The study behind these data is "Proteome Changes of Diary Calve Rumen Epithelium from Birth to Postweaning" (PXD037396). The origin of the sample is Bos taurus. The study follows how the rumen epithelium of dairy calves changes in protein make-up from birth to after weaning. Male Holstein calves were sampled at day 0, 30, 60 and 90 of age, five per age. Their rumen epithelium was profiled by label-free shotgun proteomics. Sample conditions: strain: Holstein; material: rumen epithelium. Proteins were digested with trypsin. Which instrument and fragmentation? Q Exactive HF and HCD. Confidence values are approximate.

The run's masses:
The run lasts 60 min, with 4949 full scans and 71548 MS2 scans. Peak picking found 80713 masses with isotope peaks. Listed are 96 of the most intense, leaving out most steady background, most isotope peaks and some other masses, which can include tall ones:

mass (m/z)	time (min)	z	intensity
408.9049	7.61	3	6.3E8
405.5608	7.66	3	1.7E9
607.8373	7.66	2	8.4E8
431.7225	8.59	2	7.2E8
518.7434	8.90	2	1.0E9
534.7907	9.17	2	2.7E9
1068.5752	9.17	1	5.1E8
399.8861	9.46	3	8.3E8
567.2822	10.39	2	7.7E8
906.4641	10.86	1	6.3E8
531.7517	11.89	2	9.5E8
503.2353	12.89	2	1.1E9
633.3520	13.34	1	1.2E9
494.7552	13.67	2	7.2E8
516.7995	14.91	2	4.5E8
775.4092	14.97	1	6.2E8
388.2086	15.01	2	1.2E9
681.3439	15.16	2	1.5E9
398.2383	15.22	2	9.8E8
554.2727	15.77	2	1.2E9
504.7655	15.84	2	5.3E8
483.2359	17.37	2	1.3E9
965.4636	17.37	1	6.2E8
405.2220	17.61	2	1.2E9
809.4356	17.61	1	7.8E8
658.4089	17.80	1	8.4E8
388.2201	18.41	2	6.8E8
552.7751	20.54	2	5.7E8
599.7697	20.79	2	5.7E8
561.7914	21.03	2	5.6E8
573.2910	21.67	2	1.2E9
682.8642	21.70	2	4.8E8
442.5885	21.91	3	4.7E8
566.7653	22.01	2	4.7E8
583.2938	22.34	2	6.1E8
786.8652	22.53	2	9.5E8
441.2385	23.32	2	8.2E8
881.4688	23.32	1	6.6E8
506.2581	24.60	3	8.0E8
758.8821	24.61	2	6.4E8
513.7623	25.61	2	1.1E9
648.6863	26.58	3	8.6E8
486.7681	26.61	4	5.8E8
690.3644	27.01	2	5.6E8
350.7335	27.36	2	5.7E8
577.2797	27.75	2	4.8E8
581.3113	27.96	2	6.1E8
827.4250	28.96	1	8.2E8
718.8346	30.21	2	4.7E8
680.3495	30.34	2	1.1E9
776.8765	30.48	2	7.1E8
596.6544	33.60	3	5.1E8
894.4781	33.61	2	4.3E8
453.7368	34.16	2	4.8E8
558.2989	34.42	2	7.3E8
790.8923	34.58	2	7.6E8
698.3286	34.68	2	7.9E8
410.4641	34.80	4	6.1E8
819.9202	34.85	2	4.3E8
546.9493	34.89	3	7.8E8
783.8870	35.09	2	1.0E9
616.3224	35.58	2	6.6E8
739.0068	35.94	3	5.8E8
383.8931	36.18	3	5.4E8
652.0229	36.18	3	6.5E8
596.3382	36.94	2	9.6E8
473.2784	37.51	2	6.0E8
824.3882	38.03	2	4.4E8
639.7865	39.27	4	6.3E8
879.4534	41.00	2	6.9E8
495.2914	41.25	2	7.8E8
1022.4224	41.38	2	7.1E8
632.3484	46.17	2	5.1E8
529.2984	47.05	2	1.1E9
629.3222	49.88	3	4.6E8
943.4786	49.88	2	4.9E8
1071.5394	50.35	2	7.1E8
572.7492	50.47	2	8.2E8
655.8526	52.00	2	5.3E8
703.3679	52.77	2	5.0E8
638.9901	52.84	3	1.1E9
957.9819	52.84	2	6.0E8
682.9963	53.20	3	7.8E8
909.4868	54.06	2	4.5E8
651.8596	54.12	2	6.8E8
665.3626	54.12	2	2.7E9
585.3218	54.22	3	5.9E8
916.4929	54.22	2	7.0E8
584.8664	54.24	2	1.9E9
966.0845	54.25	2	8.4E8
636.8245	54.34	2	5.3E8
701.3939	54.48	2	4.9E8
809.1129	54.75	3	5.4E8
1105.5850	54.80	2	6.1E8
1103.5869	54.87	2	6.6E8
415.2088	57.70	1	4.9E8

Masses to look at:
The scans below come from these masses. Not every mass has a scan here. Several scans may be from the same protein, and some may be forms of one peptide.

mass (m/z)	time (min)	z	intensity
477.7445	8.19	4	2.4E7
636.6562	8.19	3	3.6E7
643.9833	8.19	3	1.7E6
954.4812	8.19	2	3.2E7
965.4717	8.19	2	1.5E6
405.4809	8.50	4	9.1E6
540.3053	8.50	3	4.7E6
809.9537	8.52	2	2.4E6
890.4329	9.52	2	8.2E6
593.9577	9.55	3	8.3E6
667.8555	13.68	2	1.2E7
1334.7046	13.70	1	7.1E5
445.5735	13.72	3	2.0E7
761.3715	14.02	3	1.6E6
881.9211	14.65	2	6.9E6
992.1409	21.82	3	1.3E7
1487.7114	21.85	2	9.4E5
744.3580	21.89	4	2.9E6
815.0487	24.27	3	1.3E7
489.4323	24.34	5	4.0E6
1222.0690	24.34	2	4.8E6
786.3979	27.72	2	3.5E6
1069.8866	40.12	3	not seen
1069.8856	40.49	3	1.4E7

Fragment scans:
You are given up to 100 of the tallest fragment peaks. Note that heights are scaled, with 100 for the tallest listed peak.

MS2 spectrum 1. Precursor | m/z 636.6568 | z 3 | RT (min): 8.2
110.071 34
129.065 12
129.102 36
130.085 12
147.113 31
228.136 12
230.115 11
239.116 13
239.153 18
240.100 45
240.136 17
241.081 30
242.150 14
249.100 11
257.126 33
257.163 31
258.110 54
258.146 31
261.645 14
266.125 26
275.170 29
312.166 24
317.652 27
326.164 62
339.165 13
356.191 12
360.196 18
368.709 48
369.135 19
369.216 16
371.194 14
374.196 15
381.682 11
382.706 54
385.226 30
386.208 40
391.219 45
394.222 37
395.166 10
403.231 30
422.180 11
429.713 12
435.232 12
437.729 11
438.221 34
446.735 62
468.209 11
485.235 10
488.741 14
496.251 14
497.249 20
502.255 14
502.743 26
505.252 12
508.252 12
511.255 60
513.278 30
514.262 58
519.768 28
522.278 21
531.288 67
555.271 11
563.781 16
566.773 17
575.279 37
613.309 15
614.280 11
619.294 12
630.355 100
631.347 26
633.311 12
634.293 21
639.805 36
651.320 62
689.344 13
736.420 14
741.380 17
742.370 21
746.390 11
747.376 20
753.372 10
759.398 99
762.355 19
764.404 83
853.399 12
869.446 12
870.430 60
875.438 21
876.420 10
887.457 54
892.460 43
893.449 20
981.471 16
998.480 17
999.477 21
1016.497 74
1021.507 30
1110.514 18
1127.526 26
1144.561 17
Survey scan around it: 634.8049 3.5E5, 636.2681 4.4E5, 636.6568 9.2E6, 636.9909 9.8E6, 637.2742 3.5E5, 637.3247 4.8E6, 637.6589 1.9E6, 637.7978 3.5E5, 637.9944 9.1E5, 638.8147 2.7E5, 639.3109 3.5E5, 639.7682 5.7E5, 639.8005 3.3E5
Marked peaks: 110.071 -> imm H; 129.102 -> y_1-H2O; 130.085 -> y_1-NH3; 147.113 -> y_1; 228.136 -> int. VQ; 230.115 -> int. QE-CO; 239.153 -> b_2-H2O; 240.100 -> int. QE-H2O; 240.136 -> b_2-NH3; 242.150 -> int. LQ; 257.126 -> int. QQ; 257.163 -> b_2; 258.110 -> int. QE; 258.146 -> y_2-NH3; 261.645 -> b_4++; 266.125 -> int. QH; 275.170 -> y_2; 317.652 -> b_5-NH3++; 326.164 -> b_5++; 356.191 -> int. VQQ; 371.194 -> y_6-H2O++; 374.196 -> b_6-NH3++; 382.706 -> b_6++; 386.208 -> y_3-NH3; 394.222 -> b_3; 395.166 -> int. HQE; 403.231 -> y_3; 435.232 -> y_7-H2O++; 437.729 -> b_7-H2O++; 438.221 -> b_7-NH3++; 446.735 -> b_7++; 485.235 -> int. QEVQ; 502.255 -> b_8-H2O++; 502.743 -> b_8-NH3++; 505.252 -> b_4-NH3; 508.252 -> int. HQEL; 511.255 -> b_8++; 513.278 -> y_4-H2O; 514.262 -> y_4-NH3; 522.278 -> b_4; 531.288 -> y_4; 563.781 -> y_9-H2O++; 566.773 -> b_9-NH3++; 575.279 -> b_9++; 630.355 -> y_5; 633.311 -> b_5-H2O; 634.293 -> b_5-NH3; 639.805 -> b_10++; 651.320 -> b_5; 689.344 -> b_11++; 741.380 -> y_6-H2O; 742.370 -> y_6-NH3; 746.390 -> b_6-H2O; 747.376 -> b_6-NH3; 753.372 -> b_12++; 759.398 -> y_6; 764.404 -> b_6; 869.446 -> y_7-H2O; 870.430 -> y_7-NH3; 875.438 -> b_7-NH3; 887.457 -> y_7; 892.460 -> b_7; 998.480 -> y_8-H2O; 999.477 -> y_8-NH3; 1016.497 -> y_8; 1021.507 -> b_8; 1127.526 -> y_9-NH3; 1144.561 -> y_9
Peptide call: KQHQELQEQEVQQQK
Match probability: 0.99
Source protein: IVL protein (IVL, A6QNU2)

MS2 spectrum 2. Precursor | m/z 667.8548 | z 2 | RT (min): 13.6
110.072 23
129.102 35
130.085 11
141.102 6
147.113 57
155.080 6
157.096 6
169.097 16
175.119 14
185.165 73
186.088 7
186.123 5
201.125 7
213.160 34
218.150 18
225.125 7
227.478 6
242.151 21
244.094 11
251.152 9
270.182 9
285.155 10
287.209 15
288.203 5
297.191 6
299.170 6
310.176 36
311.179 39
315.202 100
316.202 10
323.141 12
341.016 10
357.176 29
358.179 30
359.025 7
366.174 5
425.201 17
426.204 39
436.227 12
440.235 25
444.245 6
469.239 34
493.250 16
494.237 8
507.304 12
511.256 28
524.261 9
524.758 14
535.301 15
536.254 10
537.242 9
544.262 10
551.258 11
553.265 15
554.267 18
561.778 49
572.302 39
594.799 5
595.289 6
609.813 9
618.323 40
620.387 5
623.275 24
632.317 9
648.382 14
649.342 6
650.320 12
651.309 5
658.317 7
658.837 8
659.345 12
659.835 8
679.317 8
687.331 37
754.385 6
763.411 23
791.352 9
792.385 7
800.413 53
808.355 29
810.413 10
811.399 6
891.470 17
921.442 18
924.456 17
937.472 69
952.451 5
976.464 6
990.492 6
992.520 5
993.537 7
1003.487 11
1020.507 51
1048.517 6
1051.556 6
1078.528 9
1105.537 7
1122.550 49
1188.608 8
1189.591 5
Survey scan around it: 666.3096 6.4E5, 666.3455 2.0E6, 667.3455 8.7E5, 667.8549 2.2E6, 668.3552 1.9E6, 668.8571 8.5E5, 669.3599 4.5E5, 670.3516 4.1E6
Marked peaks: 110.072 -> imm H; 129.102 -> y_1-H2O; 130.085 -> y_1-NH3; 141.102 -> int. PA-CO; 147.113 -> y_1; 169.097 -> int. PA; 185.165 -> a_2; 186.088 -> int. GQ; 201.125 -> y_2-NH3; 213.160 -> b_2; 218.150 -> y_2; 244.094 -> int. DQ; 251.152 -> int. HL; 270.182 -> b_3; 297.191 -> y_3-H2O; 299.170 -> int. LGQ; 315.202 -> y_3; 357.176 -> int. LDQ; 366.174 -> int. HLD; 436.227 -> int. LGQH; 444.245 -> y_4; 469.239 -> y_8++; 494.237 -> int. QHLD; 507.304 -> a_5; 524.261 -> y_9-H2O++; 524.758 -> y_9-NH3++; 535.301 -> b_5; 553.265 -> y_10-NH3++; 561.778 -> y_10++; 572.302 -> y_5; 594.799 -> b_11++; 609.813 -> y_11-NH3++; 618.323 -> y_11++; 620.387 -> a_6; 648.382 -> b_6; 659.345 -> p-NH3++; 687.331 -> y_6; 763.411 -> b_7; 800.413 -> y_7; 891.470 -> b_8; 937.472 -> y_8; 992.520 -> a_9; 1003.487 -> b_9-NH3; 1020.507 -> b_9; 1048.517 -> y_9-NH3; 1105.537 -> y_10-NH3; 1122.550 -> y_10; 1188.608 -> b_11
Peptide call: VLGQHLDQEPAK
Match probability: 0.99
Source protein: IVL protein (IVL, A6QNU2)

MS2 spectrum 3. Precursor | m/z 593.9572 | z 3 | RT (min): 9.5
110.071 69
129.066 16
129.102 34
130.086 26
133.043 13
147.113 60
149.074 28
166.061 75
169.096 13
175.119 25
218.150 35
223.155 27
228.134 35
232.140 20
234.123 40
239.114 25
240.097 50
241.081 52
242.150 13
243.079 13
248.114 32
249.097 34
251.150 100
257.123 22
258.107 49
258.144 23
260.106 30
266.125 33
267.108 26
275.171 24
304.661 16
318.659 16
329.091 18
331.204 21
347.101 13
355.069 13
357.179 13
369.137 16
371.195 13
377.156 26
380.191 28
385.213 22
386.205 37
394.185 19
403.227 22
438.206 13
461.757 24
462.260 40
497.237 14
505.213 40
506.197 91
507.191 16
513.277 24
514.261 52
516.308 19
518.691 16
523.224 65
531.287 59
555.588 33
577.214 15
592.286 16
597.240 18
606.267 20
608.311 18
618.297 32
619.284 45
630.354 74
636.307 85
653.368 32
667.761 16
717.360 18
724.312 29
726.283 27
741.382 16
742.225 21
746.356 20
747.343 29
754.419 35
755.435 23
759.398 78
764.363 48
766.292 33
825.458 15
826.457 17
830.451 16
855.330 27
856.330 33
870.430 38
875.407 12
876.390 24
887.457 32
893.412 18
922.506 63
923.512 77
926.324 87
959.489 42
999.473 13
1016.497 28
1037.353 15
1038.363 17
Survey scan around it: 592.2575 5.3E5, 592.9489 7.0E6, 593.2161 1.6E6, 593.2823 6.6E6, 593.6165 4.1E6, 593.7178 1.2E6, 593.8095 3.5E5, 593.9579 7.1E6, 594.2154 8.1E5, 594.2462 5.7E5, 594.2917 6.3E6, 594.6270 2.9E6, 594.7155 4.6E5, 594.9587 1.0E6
Compared with scan 1, this peptide measures about 128.10 Da lighter. The peaks in common include that scan's y_1, y_2, y_3, y_4, y_5, y_6, y_7 and y_8. Shifted by that mass, divided by the ion's charge: scan 1's b_3 to 266.125 (b_2 here), b_4 to 394.185 (b_3 here), b_5 to 523.224 (b_4 here), b_6 to 636.307 (b_5 here), b_6++ to 318.659 (b_5++ here).
Marked peaks: 110.071 -> imm H; 129.102 -> y_1-H2O; 130.086 -> y_1-NH3; 147.113 -> y_1; 228.134 -> int. VQ; 240.097 -> int. QE-H2O; 242.150 -> int. LQ; 248.114 -> b_2-H2O; 249.097 -> b_2-NH3; 257.123 -> int. QQ; 258.107 -> int. QE; 258.144 -> y_2-NH3; 266.125 -> b_2; 275.171 -> y_2; 318.659 -> b_5++; 357.179 -> int. QEV; 371.195 -> y_6-H2O++; 377.156 -> b_3-NH3; 386.205 -> y_3-NH3; 394.185 -> b_3; 403.227 -> y_3; 438.206 -> b_7-H2O++; 505.213 -> b_4-H2O; 506.197 -> b_4-NH3; 513.277 -> y_4-H2O; 514.261 -> y_4-NH3; 523.224 -> b_4; 531.287 -> y_4; 608.311 -> a_5; 618.297 -> b_5-H2O; 619.284 -> b_5-NH3; 630.354 -> y_5; 636.307 -> b_5; 741.382 -> y_6-H2O; 746.356 -> b_6-H2O; 747.343 -> b_6-NH3; 759.398 -> y_6; 764.363 -> b_6; 870.430 -> y_7-NH3; 875.407 -> b_7-H2O; 876.390 -> b_7-NH3; 887.457 -> y_7; 893.412 -> b_7; 999.473 -> y_8-NH3; 1016.497 -> y_8
Peptide call: QHQELQEQEVQQQK
Match probability: 0.99
Source protein: IVL protein (IVL, A6QNU2)

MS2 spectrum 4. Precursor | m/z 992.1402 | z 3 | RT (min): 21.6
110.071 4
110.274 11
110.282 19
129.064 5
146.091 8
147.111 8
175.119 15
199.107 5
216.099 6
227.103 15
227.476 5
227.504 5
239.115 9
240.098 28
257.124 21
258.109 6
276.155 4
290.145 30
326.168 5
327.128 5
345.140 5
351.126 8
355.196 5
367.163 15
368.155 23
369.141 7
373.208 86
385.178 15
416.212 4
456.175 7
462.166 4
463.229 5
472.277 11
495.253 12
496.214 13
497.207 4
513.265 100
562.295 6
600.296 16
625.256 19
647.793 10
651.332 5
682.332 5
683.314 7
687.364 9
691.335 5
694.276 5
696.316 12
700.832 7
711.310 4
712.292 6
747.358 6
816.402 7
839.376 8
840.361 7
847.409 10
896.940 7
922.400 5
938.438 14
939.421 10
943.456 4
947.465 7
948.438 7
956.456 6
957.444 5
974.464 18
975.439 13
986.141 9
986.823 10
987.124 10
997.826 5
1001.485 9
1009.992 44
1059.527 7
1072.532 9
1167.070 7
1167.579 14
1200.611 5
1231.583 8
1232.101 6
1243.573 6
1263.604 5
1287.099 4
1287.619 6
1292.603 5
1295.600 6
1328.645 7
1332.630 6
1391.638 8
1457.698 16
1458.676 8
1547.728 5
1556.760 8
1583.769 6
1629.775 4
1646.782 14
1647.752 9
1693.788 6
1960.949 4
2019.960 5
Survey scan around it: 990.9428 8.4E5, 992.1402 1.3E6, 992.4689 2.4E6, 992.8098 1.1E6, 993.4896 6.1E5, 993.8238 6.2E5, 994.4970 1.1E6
Marked peaks: 110.071 -> imm H; 147.111 -> y_1; 199.107 -> int. PE-CO; 216.099 -> int. SQ; 227.103 -> int. PE; 239.115 -> b_2-H2O; 240.098 -> b_2-NH3; 257.124 -> b_2; 258.109 -> int. QE; 276.155 -> y_2; 326.168 -> int. VPE; 327.128 -> int. QES-H2O; 345.140 -> int. QES; 355.196 -> y_3-H2O; 368.155 -> b_3-NH3; 373.208 -> y_3; 385.178 -> b_3; 463.229 -> int. PEVH; 472.277 -> y_4; 496.214 -> b_4-NH3; 562.295 -> int. PEVHV; 625.256 -> b_5-NH3; 687.364 -> y_6; 691.335 -> int. PEVHVE; 700.832 -> b_12-H2O++; 711.310 -> b_6-H2O; 712.292 -> b_6-NH3; 816.402 -> y_7; 839.376 -> b_7-H2O; 840.361 -> b_7-NH3; 847.409 -> y_14++; 896.940 -> y_15++; 938.438 -> b_8-H2O; 939.421 -> b_8-NH3; 943.456 -> b_16-NH3++; 956.456 -> b_8; 986.141 -> p-H2O+++; 1001.485 -> y_17-NH3++; 1009.992 -> y_17++; 1059.527 -> y_18++; 1072.532 -> y_9; 1167.070 -> y_20++; 1167.579 -> y_20++ M+1; 1231.583 -> y_21++; 1243.573 -> b_21-NH3++; 1263.604 -> b_11-H2O; 1287.099 -> y_22-NH3++; 1292.603 -> b_22-H2O++; 1295.600 -> y_22++; 1328.645 -> y_11; 1457.698 -> y_12; 1556.760 -> y_13; 1629.775 -> b_14-NH3; 1646.782 -> b_14; 1693.788 -> y_14
Peptide call: QQQQESQVPEVHVEQQQQESQVPEK
Match probability: 0.99
Source protein: IVL protein (IVL, A6QNU2)

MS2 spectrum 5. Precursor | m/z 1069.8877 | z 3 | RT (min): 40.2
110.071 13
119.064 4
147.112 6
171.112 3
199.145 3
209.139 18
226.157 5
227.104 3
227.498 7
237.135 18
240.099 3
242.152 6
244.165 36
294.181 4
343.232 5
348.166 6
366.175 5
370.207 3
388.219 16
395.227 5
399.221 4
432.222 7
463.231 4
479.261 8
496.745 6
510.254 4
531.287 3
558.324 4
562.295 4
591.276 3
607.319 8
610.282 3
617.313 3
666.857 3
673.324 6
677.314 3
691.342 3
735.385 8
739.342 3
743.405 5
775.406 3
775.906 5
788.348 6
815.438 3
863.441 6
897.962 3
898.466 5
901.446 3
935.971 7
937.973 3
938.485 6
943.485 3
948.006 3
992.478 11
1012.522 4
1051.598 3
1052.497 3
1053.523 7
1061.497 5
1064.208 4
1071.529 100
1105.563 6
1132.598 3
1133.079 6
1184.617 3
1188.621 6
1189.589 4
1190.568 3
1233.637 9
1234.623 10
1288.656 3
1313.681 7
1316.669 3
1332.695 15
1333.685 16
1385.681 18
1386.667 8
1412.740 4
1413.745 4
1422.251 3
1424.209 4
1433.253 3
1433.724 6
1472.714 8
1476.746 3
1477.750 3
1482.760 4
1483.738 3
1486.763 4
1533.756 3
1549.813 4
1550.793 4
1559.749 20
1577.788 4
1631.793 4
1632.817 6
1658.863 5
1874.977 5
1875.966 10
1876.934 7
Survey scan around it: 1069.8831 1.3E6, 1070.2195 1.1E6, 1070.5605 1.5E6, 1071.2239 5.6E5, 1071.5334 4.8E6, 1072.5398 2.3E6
Marked peaks: 110.071 -> imm H; 147.112 -> y_1; 209.139 -> a_2; 226.157 -> y_2-H2O; 227.104 -> int. PE; 237.135 -> b_2; 242.152 -> int. LQ; 244.165 -> y_2; 343.232 -> y_3; 348.166 -> b_3-H2O; 366.175 -> b_3; 370.207 -> int. LQQ; 432.222 -> b_7++; 463.231 -> int. PEVH; 479.261 -> b_4; 496.745 -> b_8++; 558.324 -> y_5; 562.295 -> int. PEVHV; 607.319 -> b_5; 617.313 -> b_10++; 666.857 -> b_11++; 691.342 -> int. PEVHVE; 735.385 -> b_6; 775.406 -> y_13++; 775.906 -> y_13++ M+1; 815.438 -> y_7; 863.441 -> b_7; 897.962 -> b_15++; 898.466 -> b_15++ M+1; 937.973 -> y_16++; 938.485 -> b_16-H2O++; 943.485 -> y_8; 992.478 -> b_8; 1053.523 -> y_9-H2O; 1071.529 -> y_9; 1105.563 -> b_9; 1132.598 -> b_19++; 1184.617 -> y_10; 1233.637 -> b_10; 1313.681 -> y_11; 1316.669 -> b_22-NH3++; 1332.695 -> b_11; 1412.740 -> y_12; 1413.745 -> y_12 M+1; 1424.209 -> b_24-NH3++; 1476.746 -> y_25-H2O++; 1549.813 -> y_13; 1874.977 -> y_16; 1875.966 -> b_16-H2O; 1876.934 -> b_16-NH3
Peptide call: HVELQQQELQVPEVHVELQQQESQVPK selected as M+1
Match probability: 0.85
Alternative assignments: something else, probability 0.15
Source protein: IVL protein (IVL, A6QNU2)

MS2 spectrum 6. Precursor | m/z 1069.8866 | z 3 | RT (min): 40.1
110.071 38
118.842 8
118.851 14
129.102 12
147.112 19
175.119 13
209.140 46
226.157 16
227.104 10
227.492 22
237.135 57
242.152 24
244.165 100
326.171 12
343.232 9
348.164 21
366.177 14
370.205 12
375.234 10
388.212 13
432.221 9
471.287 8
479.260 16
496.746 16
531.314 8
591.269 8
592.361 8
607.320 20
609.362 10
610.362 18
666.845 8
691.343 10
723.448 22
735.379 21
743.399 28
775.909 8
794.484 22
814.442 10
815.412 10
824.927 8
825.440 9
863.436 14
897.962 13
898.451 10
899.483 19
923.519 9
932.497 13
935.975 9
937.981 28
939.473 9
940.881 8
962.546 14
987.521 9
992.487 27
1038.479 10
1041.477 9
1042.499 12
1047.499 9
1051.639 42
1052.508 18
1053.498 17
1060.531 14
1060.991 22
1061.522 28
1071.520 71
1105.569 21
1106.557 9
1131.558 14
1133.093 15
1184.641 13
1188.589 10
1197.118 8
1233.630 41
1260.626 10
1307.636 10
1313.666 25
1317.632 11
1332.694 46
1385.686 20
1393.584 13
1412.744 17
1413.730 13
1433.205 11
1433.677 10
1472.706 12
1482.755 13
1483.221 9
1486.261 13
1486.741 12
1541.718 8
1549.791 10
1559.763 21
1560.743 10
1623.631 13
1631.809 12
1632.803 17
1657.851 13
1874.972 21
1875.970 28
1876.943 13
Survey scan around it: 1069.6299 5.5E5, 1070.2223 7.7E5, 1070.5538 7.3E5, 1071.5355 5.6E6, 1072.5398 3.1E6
Marked peaks: 110.071 -> imm H; 129.102 -> y_1-H2O; 147.112 -> y_1; 209.140 -> a_2; 226.157 -> y_2-H2O; 227.104 -> int. PE; 237.135 -> b_2; 242.152 -> int. LQ; 244.165 -> y_2; 326.171 -> int. VPE; 343.232 -> y_3; 348.164 -> b_3-H2O; 366.177 -> b_3; 370.205 -> int. LQQ; 432.221 -> b_7++; 471.287 -> y_4; 479.260 -> b_4; 496.746 -> b_8++; 607.320 -> b_5; 666.845 -> b_11++; 691.343 -> int. PEVHVE; 735.379 -> b_6; 815.412 -> y_7; 824.927 -> y_14++; 863.436 -> b_7; 897.962 -> b_15++; 937.981 -> y_16++; 987.521 -> y_17++; 992.487 -> b_8; 1105.569 -> b_9; 1184.641 -> y_10; 1233.630 -> b_10; 1260.626 -> b_21++; 1313.666 -> y_11; 1332.694 -> b_11; 1412.744 -> y_12; 1549.791 -> y_13; 1631.809 -> y_14-NH3; 1632.803 -> y_14-NH3 M+1; 1657.851 -> b_14; 1874.972 -> y_16; 1875.970 -> b_16-H2O; 1876.943 -> b_16-NH3
Peptide call: HVELQQQELQVPEVHVELQQQESQVPK selected as M+1
Match probability: 0.90
Source protein: IVL protein (IVL, A6QNU2)

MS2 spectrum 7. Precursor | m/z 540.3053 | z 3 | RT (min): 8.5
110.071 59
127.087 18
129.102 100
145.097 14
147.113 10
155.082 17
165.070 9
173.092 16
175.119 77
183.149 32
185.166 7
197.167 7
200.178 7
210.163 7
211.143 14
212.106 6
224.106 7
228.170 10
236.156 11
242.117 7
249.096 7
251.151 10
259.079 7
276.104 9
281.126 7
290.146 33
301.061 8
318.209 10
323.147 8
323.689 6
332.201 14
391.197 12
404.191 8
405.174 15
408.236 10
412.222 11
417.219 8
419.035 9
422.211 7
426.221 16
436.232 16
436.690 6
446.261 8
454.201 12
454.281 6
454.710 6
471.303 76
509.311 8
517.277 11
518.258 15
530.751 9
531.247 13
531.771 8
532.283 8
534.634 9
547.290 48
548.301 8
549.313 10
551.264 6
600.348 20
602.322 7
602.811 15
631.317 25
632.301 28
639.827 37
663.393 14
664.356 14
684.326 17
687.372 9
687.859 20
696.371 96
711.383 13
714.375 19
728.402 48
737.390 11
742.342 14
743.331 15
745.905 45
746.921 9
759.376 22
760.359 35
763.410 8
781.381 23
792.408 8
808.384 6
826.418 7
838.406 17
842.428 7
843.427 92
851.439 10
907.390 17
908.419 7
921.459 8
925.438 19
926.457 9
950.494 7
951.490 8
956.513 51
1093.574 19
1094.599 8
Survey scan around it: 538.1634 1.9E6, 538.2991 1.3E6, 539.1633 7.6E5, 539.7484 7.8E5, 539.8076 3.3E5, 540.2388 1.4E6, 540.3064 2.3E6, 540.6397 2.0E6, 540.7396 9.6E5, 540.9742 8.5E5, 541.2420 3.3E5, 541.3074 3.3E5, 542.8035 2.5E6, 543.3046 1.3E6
Marked peaks: 110.071 -> imm H; 175.119 -> y_1; 200.178 -> a_2; 210.163 -> b_2-H2O; 211.143 -> b_2-NH3; 228.170 -> b_2; 236.156 -> y_4++; 251.151 -> int. HL; 323.147 -> int. GQH; 323.689 -> b_6-NH3++; 332.201 -> b_6++; 436.232 -> int. LGQH; 446.261 -> b_8++; 454.281 -> y_4-NH3; 471.303 -> y_4; 509.311 -> b_5-NH3; 534.634 -> p-NH3+++; 547.290 -> y_9++; 600.348 -> y_5; 602.811 -> y_10-NH3++; 631.317 -> y_11-NH3++; 639.827 -> y_11++; 663.393 -> b_6; 687.372 -> y_12-H2O++; 687.859 -> y_12-NH3++; 696.371 -> y_12++; 711.383 -> y_6-NH3; 728.402 -> y_6; 737.390 -> y_13-NH3++; 745.905 -> y_13++; 843.427 -> y_7; 956.513 -> y_8; 1093.574 -> y_9
Peptide call: KVLGQHLDQEPAKR
Match probability: 0.99
Source protein: IVL protein (IVL, A6QNU2)

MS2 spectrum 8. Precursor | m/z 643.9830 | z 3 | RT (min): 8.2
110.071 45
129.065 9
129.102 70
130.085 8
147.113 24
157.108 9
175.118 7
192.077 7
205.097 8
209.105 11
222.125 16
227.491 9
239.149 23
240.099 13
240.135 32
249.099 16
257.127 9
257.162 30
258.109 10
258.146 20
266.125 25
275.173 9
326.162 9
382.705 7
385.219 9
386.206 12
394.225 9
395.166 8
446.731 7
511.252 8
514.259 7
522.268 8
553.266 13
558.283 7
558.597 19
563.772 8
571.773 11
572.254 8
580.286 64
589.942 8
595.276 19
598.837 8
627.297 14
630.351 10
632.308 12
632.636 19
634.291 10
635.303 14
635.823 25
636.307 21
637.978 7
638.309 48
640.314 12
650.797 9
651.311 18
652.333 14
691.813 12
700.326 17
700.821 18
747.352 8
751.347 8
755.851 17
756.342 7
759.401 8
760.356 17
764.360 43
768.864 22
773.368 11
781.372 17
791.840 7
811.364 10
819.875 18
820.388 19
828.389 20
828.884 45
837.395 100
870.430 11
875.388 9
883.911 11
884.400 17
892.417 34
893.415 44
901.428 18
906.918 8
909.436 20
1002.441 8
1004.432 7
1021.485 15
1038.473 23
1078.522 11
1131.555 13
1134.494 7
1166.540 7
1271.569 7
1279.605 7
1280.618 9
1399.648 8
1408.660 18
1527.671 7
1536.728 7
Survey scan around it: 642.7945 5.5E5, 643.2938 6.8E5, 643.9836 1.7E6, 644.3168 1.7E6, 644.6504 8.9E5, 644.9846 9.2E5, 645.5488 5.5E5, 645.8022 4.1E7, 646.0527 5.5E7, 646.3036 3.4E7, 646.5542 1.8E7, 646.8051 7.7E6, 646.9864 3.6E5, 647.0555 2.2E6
Against scan 1, the neutral mass is about 21.98 Da heavier. The peaks in common include that scan's b_5, b_5++, b_6++, b_7++, b_8++, y_1, y_2 and y_5. Moved by the same mass, divided by the ion's charge: scan 1's b_10++ to 650.797, b_11++ to 700.326, b_12++ to 764.360, y_6 to 781.372, y_7 to 909.436.
Marked peaks: 110.071 -> imm H; 129.102 -> y_1-H2O; 130.085 -> y_1-NH3; 147.113 -> y_1; 239.149 -> b_2-H2O; 240.099 -> int. QE-H2O; 240.135 -> b_2-NH3; 257.162 -> b_2; 258.109 -> int. QE; 258.146 -> y_2-NH3; 266.125 -> int. QH; 275.173 -> y_2; 326.162 -> b_5++; 382.705 -> b_6++; 385.219 -> y_3-H2O; 386.206 -> y_3-NH3; 394.225 -> b_3; 395.166 -> int. HQE; 446.731 -> b_7++; 511.252 -> b_8++; 514.259 -> y_4-NH3; 558.597 -> y_13+++; 630.351 -> y_5; 634.291 -> b_5-NH3; 637.978 -> p-H2O+++; 638.309 -> p-NH3+++; 640.314 -> y_10++; 650.797 -> b_10++; 651.311 -> b_5; 691.813 -> b_11-NH3++; 700.326 -> b_11++; 755.851 -> b_12-NH3++; 760.356 -> y_12-NH3++; 764.360 -> b_12++; 768.864 -> y_12++; 781.372 -> y_6; 819.875 -> b_13-NH3++; 828.389 -> b_13++; 828.884 -> y_13-NH3++; 837.395 -> y_13++; 883.911 -> b_14-NH3++; 892.417 -> b_14++; 901.428 -> y_14++; 909.436 -> y_7; 1038.473 -> y_8; 1131.555 -> b_9-H2O; 1166.540 -> y_9; 1279.605 -> y_10; 1280.618 -> y_10 M+1; 1399.648 -> b_11; 1408.660 -> y_11; 1536.728 -> y_12
Peptide call: KQHQELQEQEVQQQK plus a sodium ion in place of a proton (+21.982 Da), site not determined
Match probability: 0.90
Source protein: IVL protein (IVL, A6QNU2)

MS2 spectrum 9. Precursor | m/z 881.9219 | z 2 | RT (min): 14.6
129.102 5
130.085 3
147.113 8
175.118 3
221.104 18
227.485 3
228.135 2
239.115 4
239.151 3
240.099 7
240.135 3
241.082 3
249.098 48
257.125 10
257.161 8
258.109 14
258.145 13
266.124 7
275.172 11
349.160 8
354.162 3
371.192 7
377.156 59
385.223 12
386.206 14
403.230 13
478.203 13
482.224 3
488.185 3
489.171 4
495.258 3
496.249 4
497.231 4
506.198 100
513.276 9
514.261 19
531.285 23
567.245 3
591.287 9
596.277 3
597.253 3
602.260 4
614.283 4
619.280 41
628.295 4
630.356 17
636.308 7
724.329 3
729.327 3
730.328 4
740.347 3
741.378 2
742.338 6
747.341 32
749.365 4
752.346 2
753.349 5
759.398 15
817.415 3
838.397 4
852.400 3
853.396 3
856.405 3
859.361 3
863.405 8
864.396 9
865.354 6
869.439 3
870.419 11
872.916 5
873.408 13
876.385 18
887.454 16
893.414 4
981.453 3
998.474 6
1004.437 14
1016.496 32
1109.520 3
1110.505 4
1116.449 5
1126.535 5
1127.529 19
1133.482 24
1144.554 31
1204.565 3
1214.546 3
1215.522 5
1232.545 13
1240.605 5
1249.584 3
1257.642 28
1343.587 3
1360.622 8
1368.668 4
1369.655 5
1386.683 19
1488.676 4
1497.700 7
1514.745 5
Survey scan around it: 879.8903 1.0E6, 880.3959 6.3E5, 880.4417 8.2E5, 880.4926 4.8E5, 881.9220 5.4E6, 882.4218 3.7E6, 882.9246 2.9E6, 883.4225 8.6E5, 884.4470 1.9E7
Compared with scan 3, this peptide measures about 17.02 Da lighter. The peaks in common include scan 3's y_1, y_2, y_3, y_4, y_5, y_6, y_7 and y_8. Shifted by that mass: scan 3's b_2 to 249.098, b_3 to 377.156, b_4 to 506.198, b_5 to 619.280, b_6 to 747.341.
Marked peaks: 129.102 -> y_1-H2O; 130.085 -> y_1-NH3; 147.113 -> y_1; 221.104 -> a_2; 228.135 -> int. VQ; 240.099 -> int. QE-H2O; 249.098 -> b_2; 257.125 -> int. QQ; 257.161 -> y_2-H2O; 258.109 -> int. QE; 258.145 -> y_2-NH3; 266.124 -> int. HQ; 275.172 -> y_2; 349.160 -> a_3; 371.192 -> int. QEL; 377.156 -> b_3; 386.206 -> y_3-NH3; 403.230 -> y_3; 478.203 -> a_4; 488.185 -> b_4-H2O; 489.171 -> b_4-NH3; 506.198 -> b_4; 513.276 -> y_4-H2O; 514.261 -> y_4-NH3; 531.285 -> y_4; 567.245 -> b_9++; 591.287 -> a_5; 602.260 -> b_5-NH3; 619.280 -> b_5; 630.356 -> y_5; 729.327 -> b_6-H2O; 741.378 -> y_6-H2O; 747.341 -> b_6; 749.365 -> y_12-NH3++; 759.398 -> y_6; 859.361 -> b_7-NH3; 869.439 -> y_7-H2O; 870.419 -> y_7-NH3; 872.916 -> p-H2O++; 873.408 -> p-NH3++; 876.385 -> b_7; 887.454 -> y_7; 1004.437 -> b_8; 1016.496 -> y_8; 1116.449 -> b_9-NH3; 1126.535 -> y_9-H2O; 1127.529 -> y_9-NH3; 1133.482 -> b_9; 1144.554 -> y_9; 1214.546 -> b_10-H2O; 1215.522 -> b_10-NH3; 1232.545 -> b_10; 1240.605 -> y_10-NH3; 1257.642 -> y_10; 1343.587 -> b_11-NH3; 1360.622 -> b_11; 1368.668 -> y_11-H2O; 1369.655 -> y_11-NH3; 1386.683 -> y_11; 1488.676 -> b_12; 1497.700 -> y_12-NH3; 1514.745 -> y_12
Peptide call: (pyro)-QHQELQEQEVQQQK
Match probability: 0.99
Source protein: IVL protein (IVL, A6QNU2)

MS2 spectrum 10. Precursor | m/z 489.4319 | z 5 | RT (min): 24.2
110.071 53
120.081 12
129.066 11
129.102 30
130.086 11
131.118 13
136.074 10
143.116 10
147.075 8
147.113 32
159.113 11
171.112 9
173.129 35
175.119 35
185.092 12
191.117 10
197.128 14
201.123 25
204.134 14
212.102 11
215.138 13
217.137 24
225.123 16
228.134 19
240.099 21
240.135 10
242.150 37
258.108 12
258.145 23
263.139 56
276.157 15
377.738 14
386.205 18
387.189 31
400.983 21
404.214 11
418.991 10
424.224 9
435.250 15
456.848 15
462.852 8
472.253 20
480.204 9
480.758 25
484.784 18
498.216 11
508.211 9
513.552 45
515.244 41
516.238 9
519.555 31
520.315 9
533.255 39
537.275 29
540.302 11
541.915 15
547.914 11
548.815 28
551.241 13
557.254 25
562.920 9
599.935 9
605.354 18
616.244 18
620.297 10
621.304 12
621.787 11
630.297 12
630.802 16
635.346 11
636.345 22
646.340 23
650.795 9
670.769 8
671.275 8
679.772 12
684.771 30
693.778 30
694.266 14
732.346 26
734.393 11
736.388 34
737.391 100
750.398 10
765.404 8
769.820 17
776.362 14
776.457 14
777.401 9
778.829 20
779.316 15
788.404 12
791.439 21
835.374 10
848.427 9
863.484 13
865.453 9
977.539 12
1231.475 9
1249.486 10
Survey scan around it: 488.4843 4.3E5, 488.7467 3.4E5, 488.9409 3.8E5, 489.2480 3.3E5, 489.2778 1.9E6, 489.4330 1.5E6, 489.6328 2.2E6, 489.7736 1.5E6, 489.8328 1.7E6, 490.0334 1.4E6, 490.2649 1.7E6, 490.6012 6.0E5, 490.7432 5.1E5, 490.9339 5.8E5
Marked peaks: 110.071 -> imm H; 129.102 -> y_1-H2O; 130.086 -> y_1-NH3; 147.113 -> y_1; 240.099 -> b_2-H2O; 258.108 -> b_2; 258.145 -> y_2-H2O; 276.157 -> y_2; 386.205 -> y_3-H2O; 387.189 -> y_3-NH3; 404.214 -> y_3; 462.852 -> b_11+++; 515.244 -> y_4-H2O; 519.555 -> b_13+++; 533.255 -> y_4; 557.254 -> b_14+++; 599.935 -> b_15+++; 616.244 -> b_10-H2O++; 646.340 -> y_5; 684.771 -> b_11-H2O++; 693.778 -> b_11++; 769.820 -> b_13-H2O++; 778.829 -> b_13++; 835.374 -> b_14++; 1231.475 -> b_10-H2O; 1249.486 -> b_10
Peptide call: EQHMEHQEAEHLGLQLEQEK
Match probability: 0.99
Source protein: IVL protein (IVL, A6QNU2)

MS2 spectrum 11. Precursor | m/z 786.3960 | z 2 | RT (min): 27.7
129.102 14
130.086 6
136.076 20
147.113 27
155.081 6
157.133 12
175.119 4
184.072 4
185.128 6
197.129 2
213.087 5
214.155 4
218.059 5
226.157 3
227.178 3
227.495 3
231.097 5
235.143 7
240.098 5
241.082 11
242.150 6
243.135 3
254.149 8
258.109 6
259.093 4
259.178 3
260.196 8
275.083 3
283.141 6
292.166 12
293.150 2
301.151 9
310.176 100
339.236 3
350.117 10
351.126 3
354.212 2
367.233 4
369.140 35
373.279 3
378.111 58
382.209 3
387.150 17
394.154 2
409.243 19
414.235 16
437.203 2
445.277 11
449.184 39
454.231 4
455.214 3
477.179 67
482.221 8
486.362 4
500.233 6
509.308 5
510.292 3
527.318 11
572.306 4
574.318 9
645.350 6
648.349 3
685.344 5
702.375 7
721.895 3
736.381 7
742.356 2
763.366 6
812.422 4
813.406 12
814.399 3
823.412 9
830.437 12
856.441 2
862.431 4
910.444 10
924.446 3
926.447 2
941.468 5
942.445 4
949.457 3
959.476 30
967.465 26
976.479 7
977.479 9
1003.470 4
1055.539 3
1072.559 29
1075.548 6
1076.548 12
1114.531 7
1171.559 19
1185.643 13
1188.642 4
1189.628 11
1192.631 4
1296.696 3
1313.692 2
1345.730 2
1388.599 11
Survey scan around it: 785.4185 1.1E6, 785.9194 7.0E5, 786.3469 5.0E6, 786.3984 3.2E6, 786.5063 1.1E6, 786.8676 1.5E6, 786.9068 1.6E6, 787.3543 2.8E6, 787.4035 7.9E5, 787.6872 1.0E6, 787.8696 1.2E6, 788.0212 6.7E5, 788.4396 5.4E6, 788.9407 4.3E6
Marked peaks: 129.102 -> y_1-H2O; 130.086 -> y_1-NH3; 147.113 -> y_1; 231.097 -> a_2; 241.082 -> b_2-H2O; 259.093 -> b_2; 260.196 -> y_2; 369.140 -> b_3-H2O; 387.150 -> b_3; 445.277 -> y_4; 482.221 -> b_4-H2O; 500.233 -> b_4; 574.318 -> y_5; 648.349 -> y_11-H2O++; 685.344 -> y_6-NH3; 702.375 -> y_6; 742.356 -> b_6; 812.422 -> y_7-H2O; 813.406 -> y_7-NH3; 830.437 -> y_7; 941.468 -> y_8-H2O; 942.445 -> y_8-NH3; 959.476 -> y_8; 1055.539 -> y_9-NH3; 1072.559 -> y_9; 1185.643 -> y_10; 1313.692 -> y_11
Peptide call: EEQLLEQQEGQLK
Match probability: 0.99
Source protein: IVL protein (IVL, A6QNU2)
Looks chimeric with: AIGC(cam)GFGSSGGSSSTIK/2 at m/z 786.87, with 185.128 -> b_2; 242.150 -> b_3; 736.381 -> y_8; 823.412 -> y_9; 910.444 -> y_10; 967.465 -> y_11; 1114.531 -> y_12; 1171.559 -> y_13; 1388.599 -> y_15

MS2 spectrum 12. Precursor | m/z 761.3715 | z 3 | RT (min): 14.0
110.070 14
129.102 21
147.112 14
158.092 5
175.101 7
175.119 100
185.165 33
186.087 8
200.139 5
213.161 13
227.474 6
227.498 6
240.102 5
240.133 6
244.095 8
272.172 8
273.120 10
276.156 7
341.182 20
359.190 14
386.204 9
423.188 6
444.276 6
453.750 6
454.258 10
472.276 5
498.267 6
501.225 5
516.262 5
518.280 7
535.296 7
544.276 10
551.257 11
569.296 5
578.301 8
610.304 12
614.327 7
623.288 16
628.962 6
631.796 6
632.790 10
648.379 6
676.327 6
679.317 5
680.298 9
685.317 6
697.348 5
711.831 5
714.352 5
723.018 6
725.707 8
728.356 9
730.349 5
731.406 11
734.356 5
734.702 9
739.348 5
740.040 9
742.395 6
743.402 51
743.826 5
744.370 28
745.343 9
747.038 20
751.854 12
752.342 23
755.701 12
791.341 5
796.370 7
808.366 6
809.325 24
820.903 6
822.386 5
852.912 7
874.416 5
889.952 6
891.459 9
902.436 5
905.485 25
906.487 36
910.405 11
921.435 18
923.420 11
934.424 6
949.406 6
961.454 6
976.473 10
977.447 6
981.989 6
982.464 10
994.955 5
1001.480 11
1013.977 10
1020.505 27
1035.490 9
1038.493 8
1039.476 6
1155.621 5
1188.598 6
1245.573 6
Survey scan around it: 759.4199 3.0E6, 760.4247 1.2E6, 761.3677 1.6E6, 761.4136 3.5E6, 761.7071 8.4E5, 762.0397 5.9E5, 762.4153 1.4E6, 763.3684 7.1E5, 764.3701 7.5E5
Compared with scan 2, the neutral mass is about 947.40 Da heavier. Shared peaks include that scan's b_2, b_5, b_6, b_8, b_9, b_11 and y_1. Moved by the same mass, divided by the ion's charge: that scan's y_10++ to 1035.490 (y_17++ here).
Marked peaks: 110.070 -> imm H; 129.102 -> y_1-H2O; 147.112 -> y_1; 185.165 -> a_2; 213.161 -> b_2; 276.156 -> y_2; 359.190 -> y_3-CH4SO; 423.188 -> y_3; 518.280 -> b_5-NH3; 535.296 -> b_5; 551.257 -> y_4; 623.288 -> y_10-NH3++; 631.796 -> y_10++; 648.379 -> b_6; 680.298 -> y_5; 740.040 -> p-CH4SO+++; 751.854 -> y_12-NH3++; 755.701 -> p-NH3+++; 809.325 -> y_6; 874.416 -> y_14++; 891.459 -> b_8; 934.424 -> y_15-NH3++; 949.406 -> y_7-NH3; 1020.505 -> b_9; 1035.490 -> y_17++; 1188.598 -> b_11; 1245.573 -> y_10-NH3
Peptide call: VLGQHLDQEPAKR(cit)EEQM(ox)EK
Match probability: 0.85
Alternative assignments: VLGQHLDQEPAKREEQ(deam)M(ox)EK, probability 0.05
The doubt is over which residue is modified.
Source protein: IVL protein (IVL, A6QNU2)

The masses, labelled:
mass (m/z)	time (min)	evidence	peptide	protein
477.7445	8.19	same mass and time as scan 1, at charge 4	KQHQELQEQEVQQQK	IVL
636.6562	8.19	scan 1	KQHQELQEQEVQQQK	IVL
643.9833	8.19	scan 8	KQHQELQEQEVQQQK plus a sodium ion in place of a proton (+21.982 Da), site not determined	IVL
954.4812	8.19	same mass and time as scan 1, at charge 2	KQHQELQEQEVQQQK	IVL
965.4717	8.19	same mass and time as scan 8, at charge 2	KQHQELQEQEVQQQK + a sodium ion in place of a proton (+21.982 Da) (site open)	IVL
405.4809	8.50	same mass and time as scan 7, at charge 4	KVLGQHLDQEPAKR	IVL
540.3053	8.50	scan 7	KVLGQHLDQEPAKR	IVL
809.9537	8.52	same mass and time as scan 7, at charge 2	KVLGQHLDQEPAKR	IVL
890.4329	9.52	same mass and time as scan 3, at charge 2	QHQELQEQEVQQQK	IVL
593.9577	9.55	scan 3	QHQELQEQEVQQQK	IVL
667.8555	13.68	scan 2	VLGQHLDQEPAK	IVL
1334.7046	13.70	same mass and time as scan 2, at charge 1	VLGQHLDQEPAK	IVL
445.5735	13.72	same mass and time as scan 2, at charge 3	VLGQHLDQEPAK	IVL
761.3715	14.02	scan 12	VLGQHLDQEPAKR(cit)EEQM(ox)EK (site uncertain)	IVL
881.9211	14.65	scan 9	(pyro)-QHQELQEQEVQQQK	IVL
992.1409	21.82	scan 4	QQQQESQVPEVHVEQQQQESQVPEK	IVL
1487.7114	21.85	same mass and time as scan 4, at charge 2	QQQQESQVPEVHVEQQQQESQVPEK	IVL
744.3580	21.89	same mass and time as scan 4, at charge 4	QQQQESQVPEVHVEQQQQESQVPEK	IVL
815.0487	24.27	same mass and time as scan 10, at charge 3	EQHMEHQEAEHLGLQLEQEK	IVL
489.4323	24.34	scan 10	EQHMEHQEAEHLGLQLEQEK	IVL
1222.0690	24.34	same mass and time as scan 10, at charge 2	EQHMEHQEAEHLGLQLEQEK	IVL
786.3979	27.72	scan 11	EEQLLEQQEGQLK	IVL
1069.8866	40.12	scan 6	HVELQQQELQVPEVHVELQQQESQVPK selected as M+1	IVL
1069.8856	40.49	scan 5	HVELQQQELQVPEVHVELQQQESQVPK selected as M+1	IVL

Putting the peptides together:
- Scans 1, 2, 3, 4, 5, 6, 7, 8, 9, 10, 11 and 12: 9 peptides of IVL protein (IVL, A6QNU2). These scans cover residues 244-295, 300-334, 350-369 and 371-383 of its 422 residues.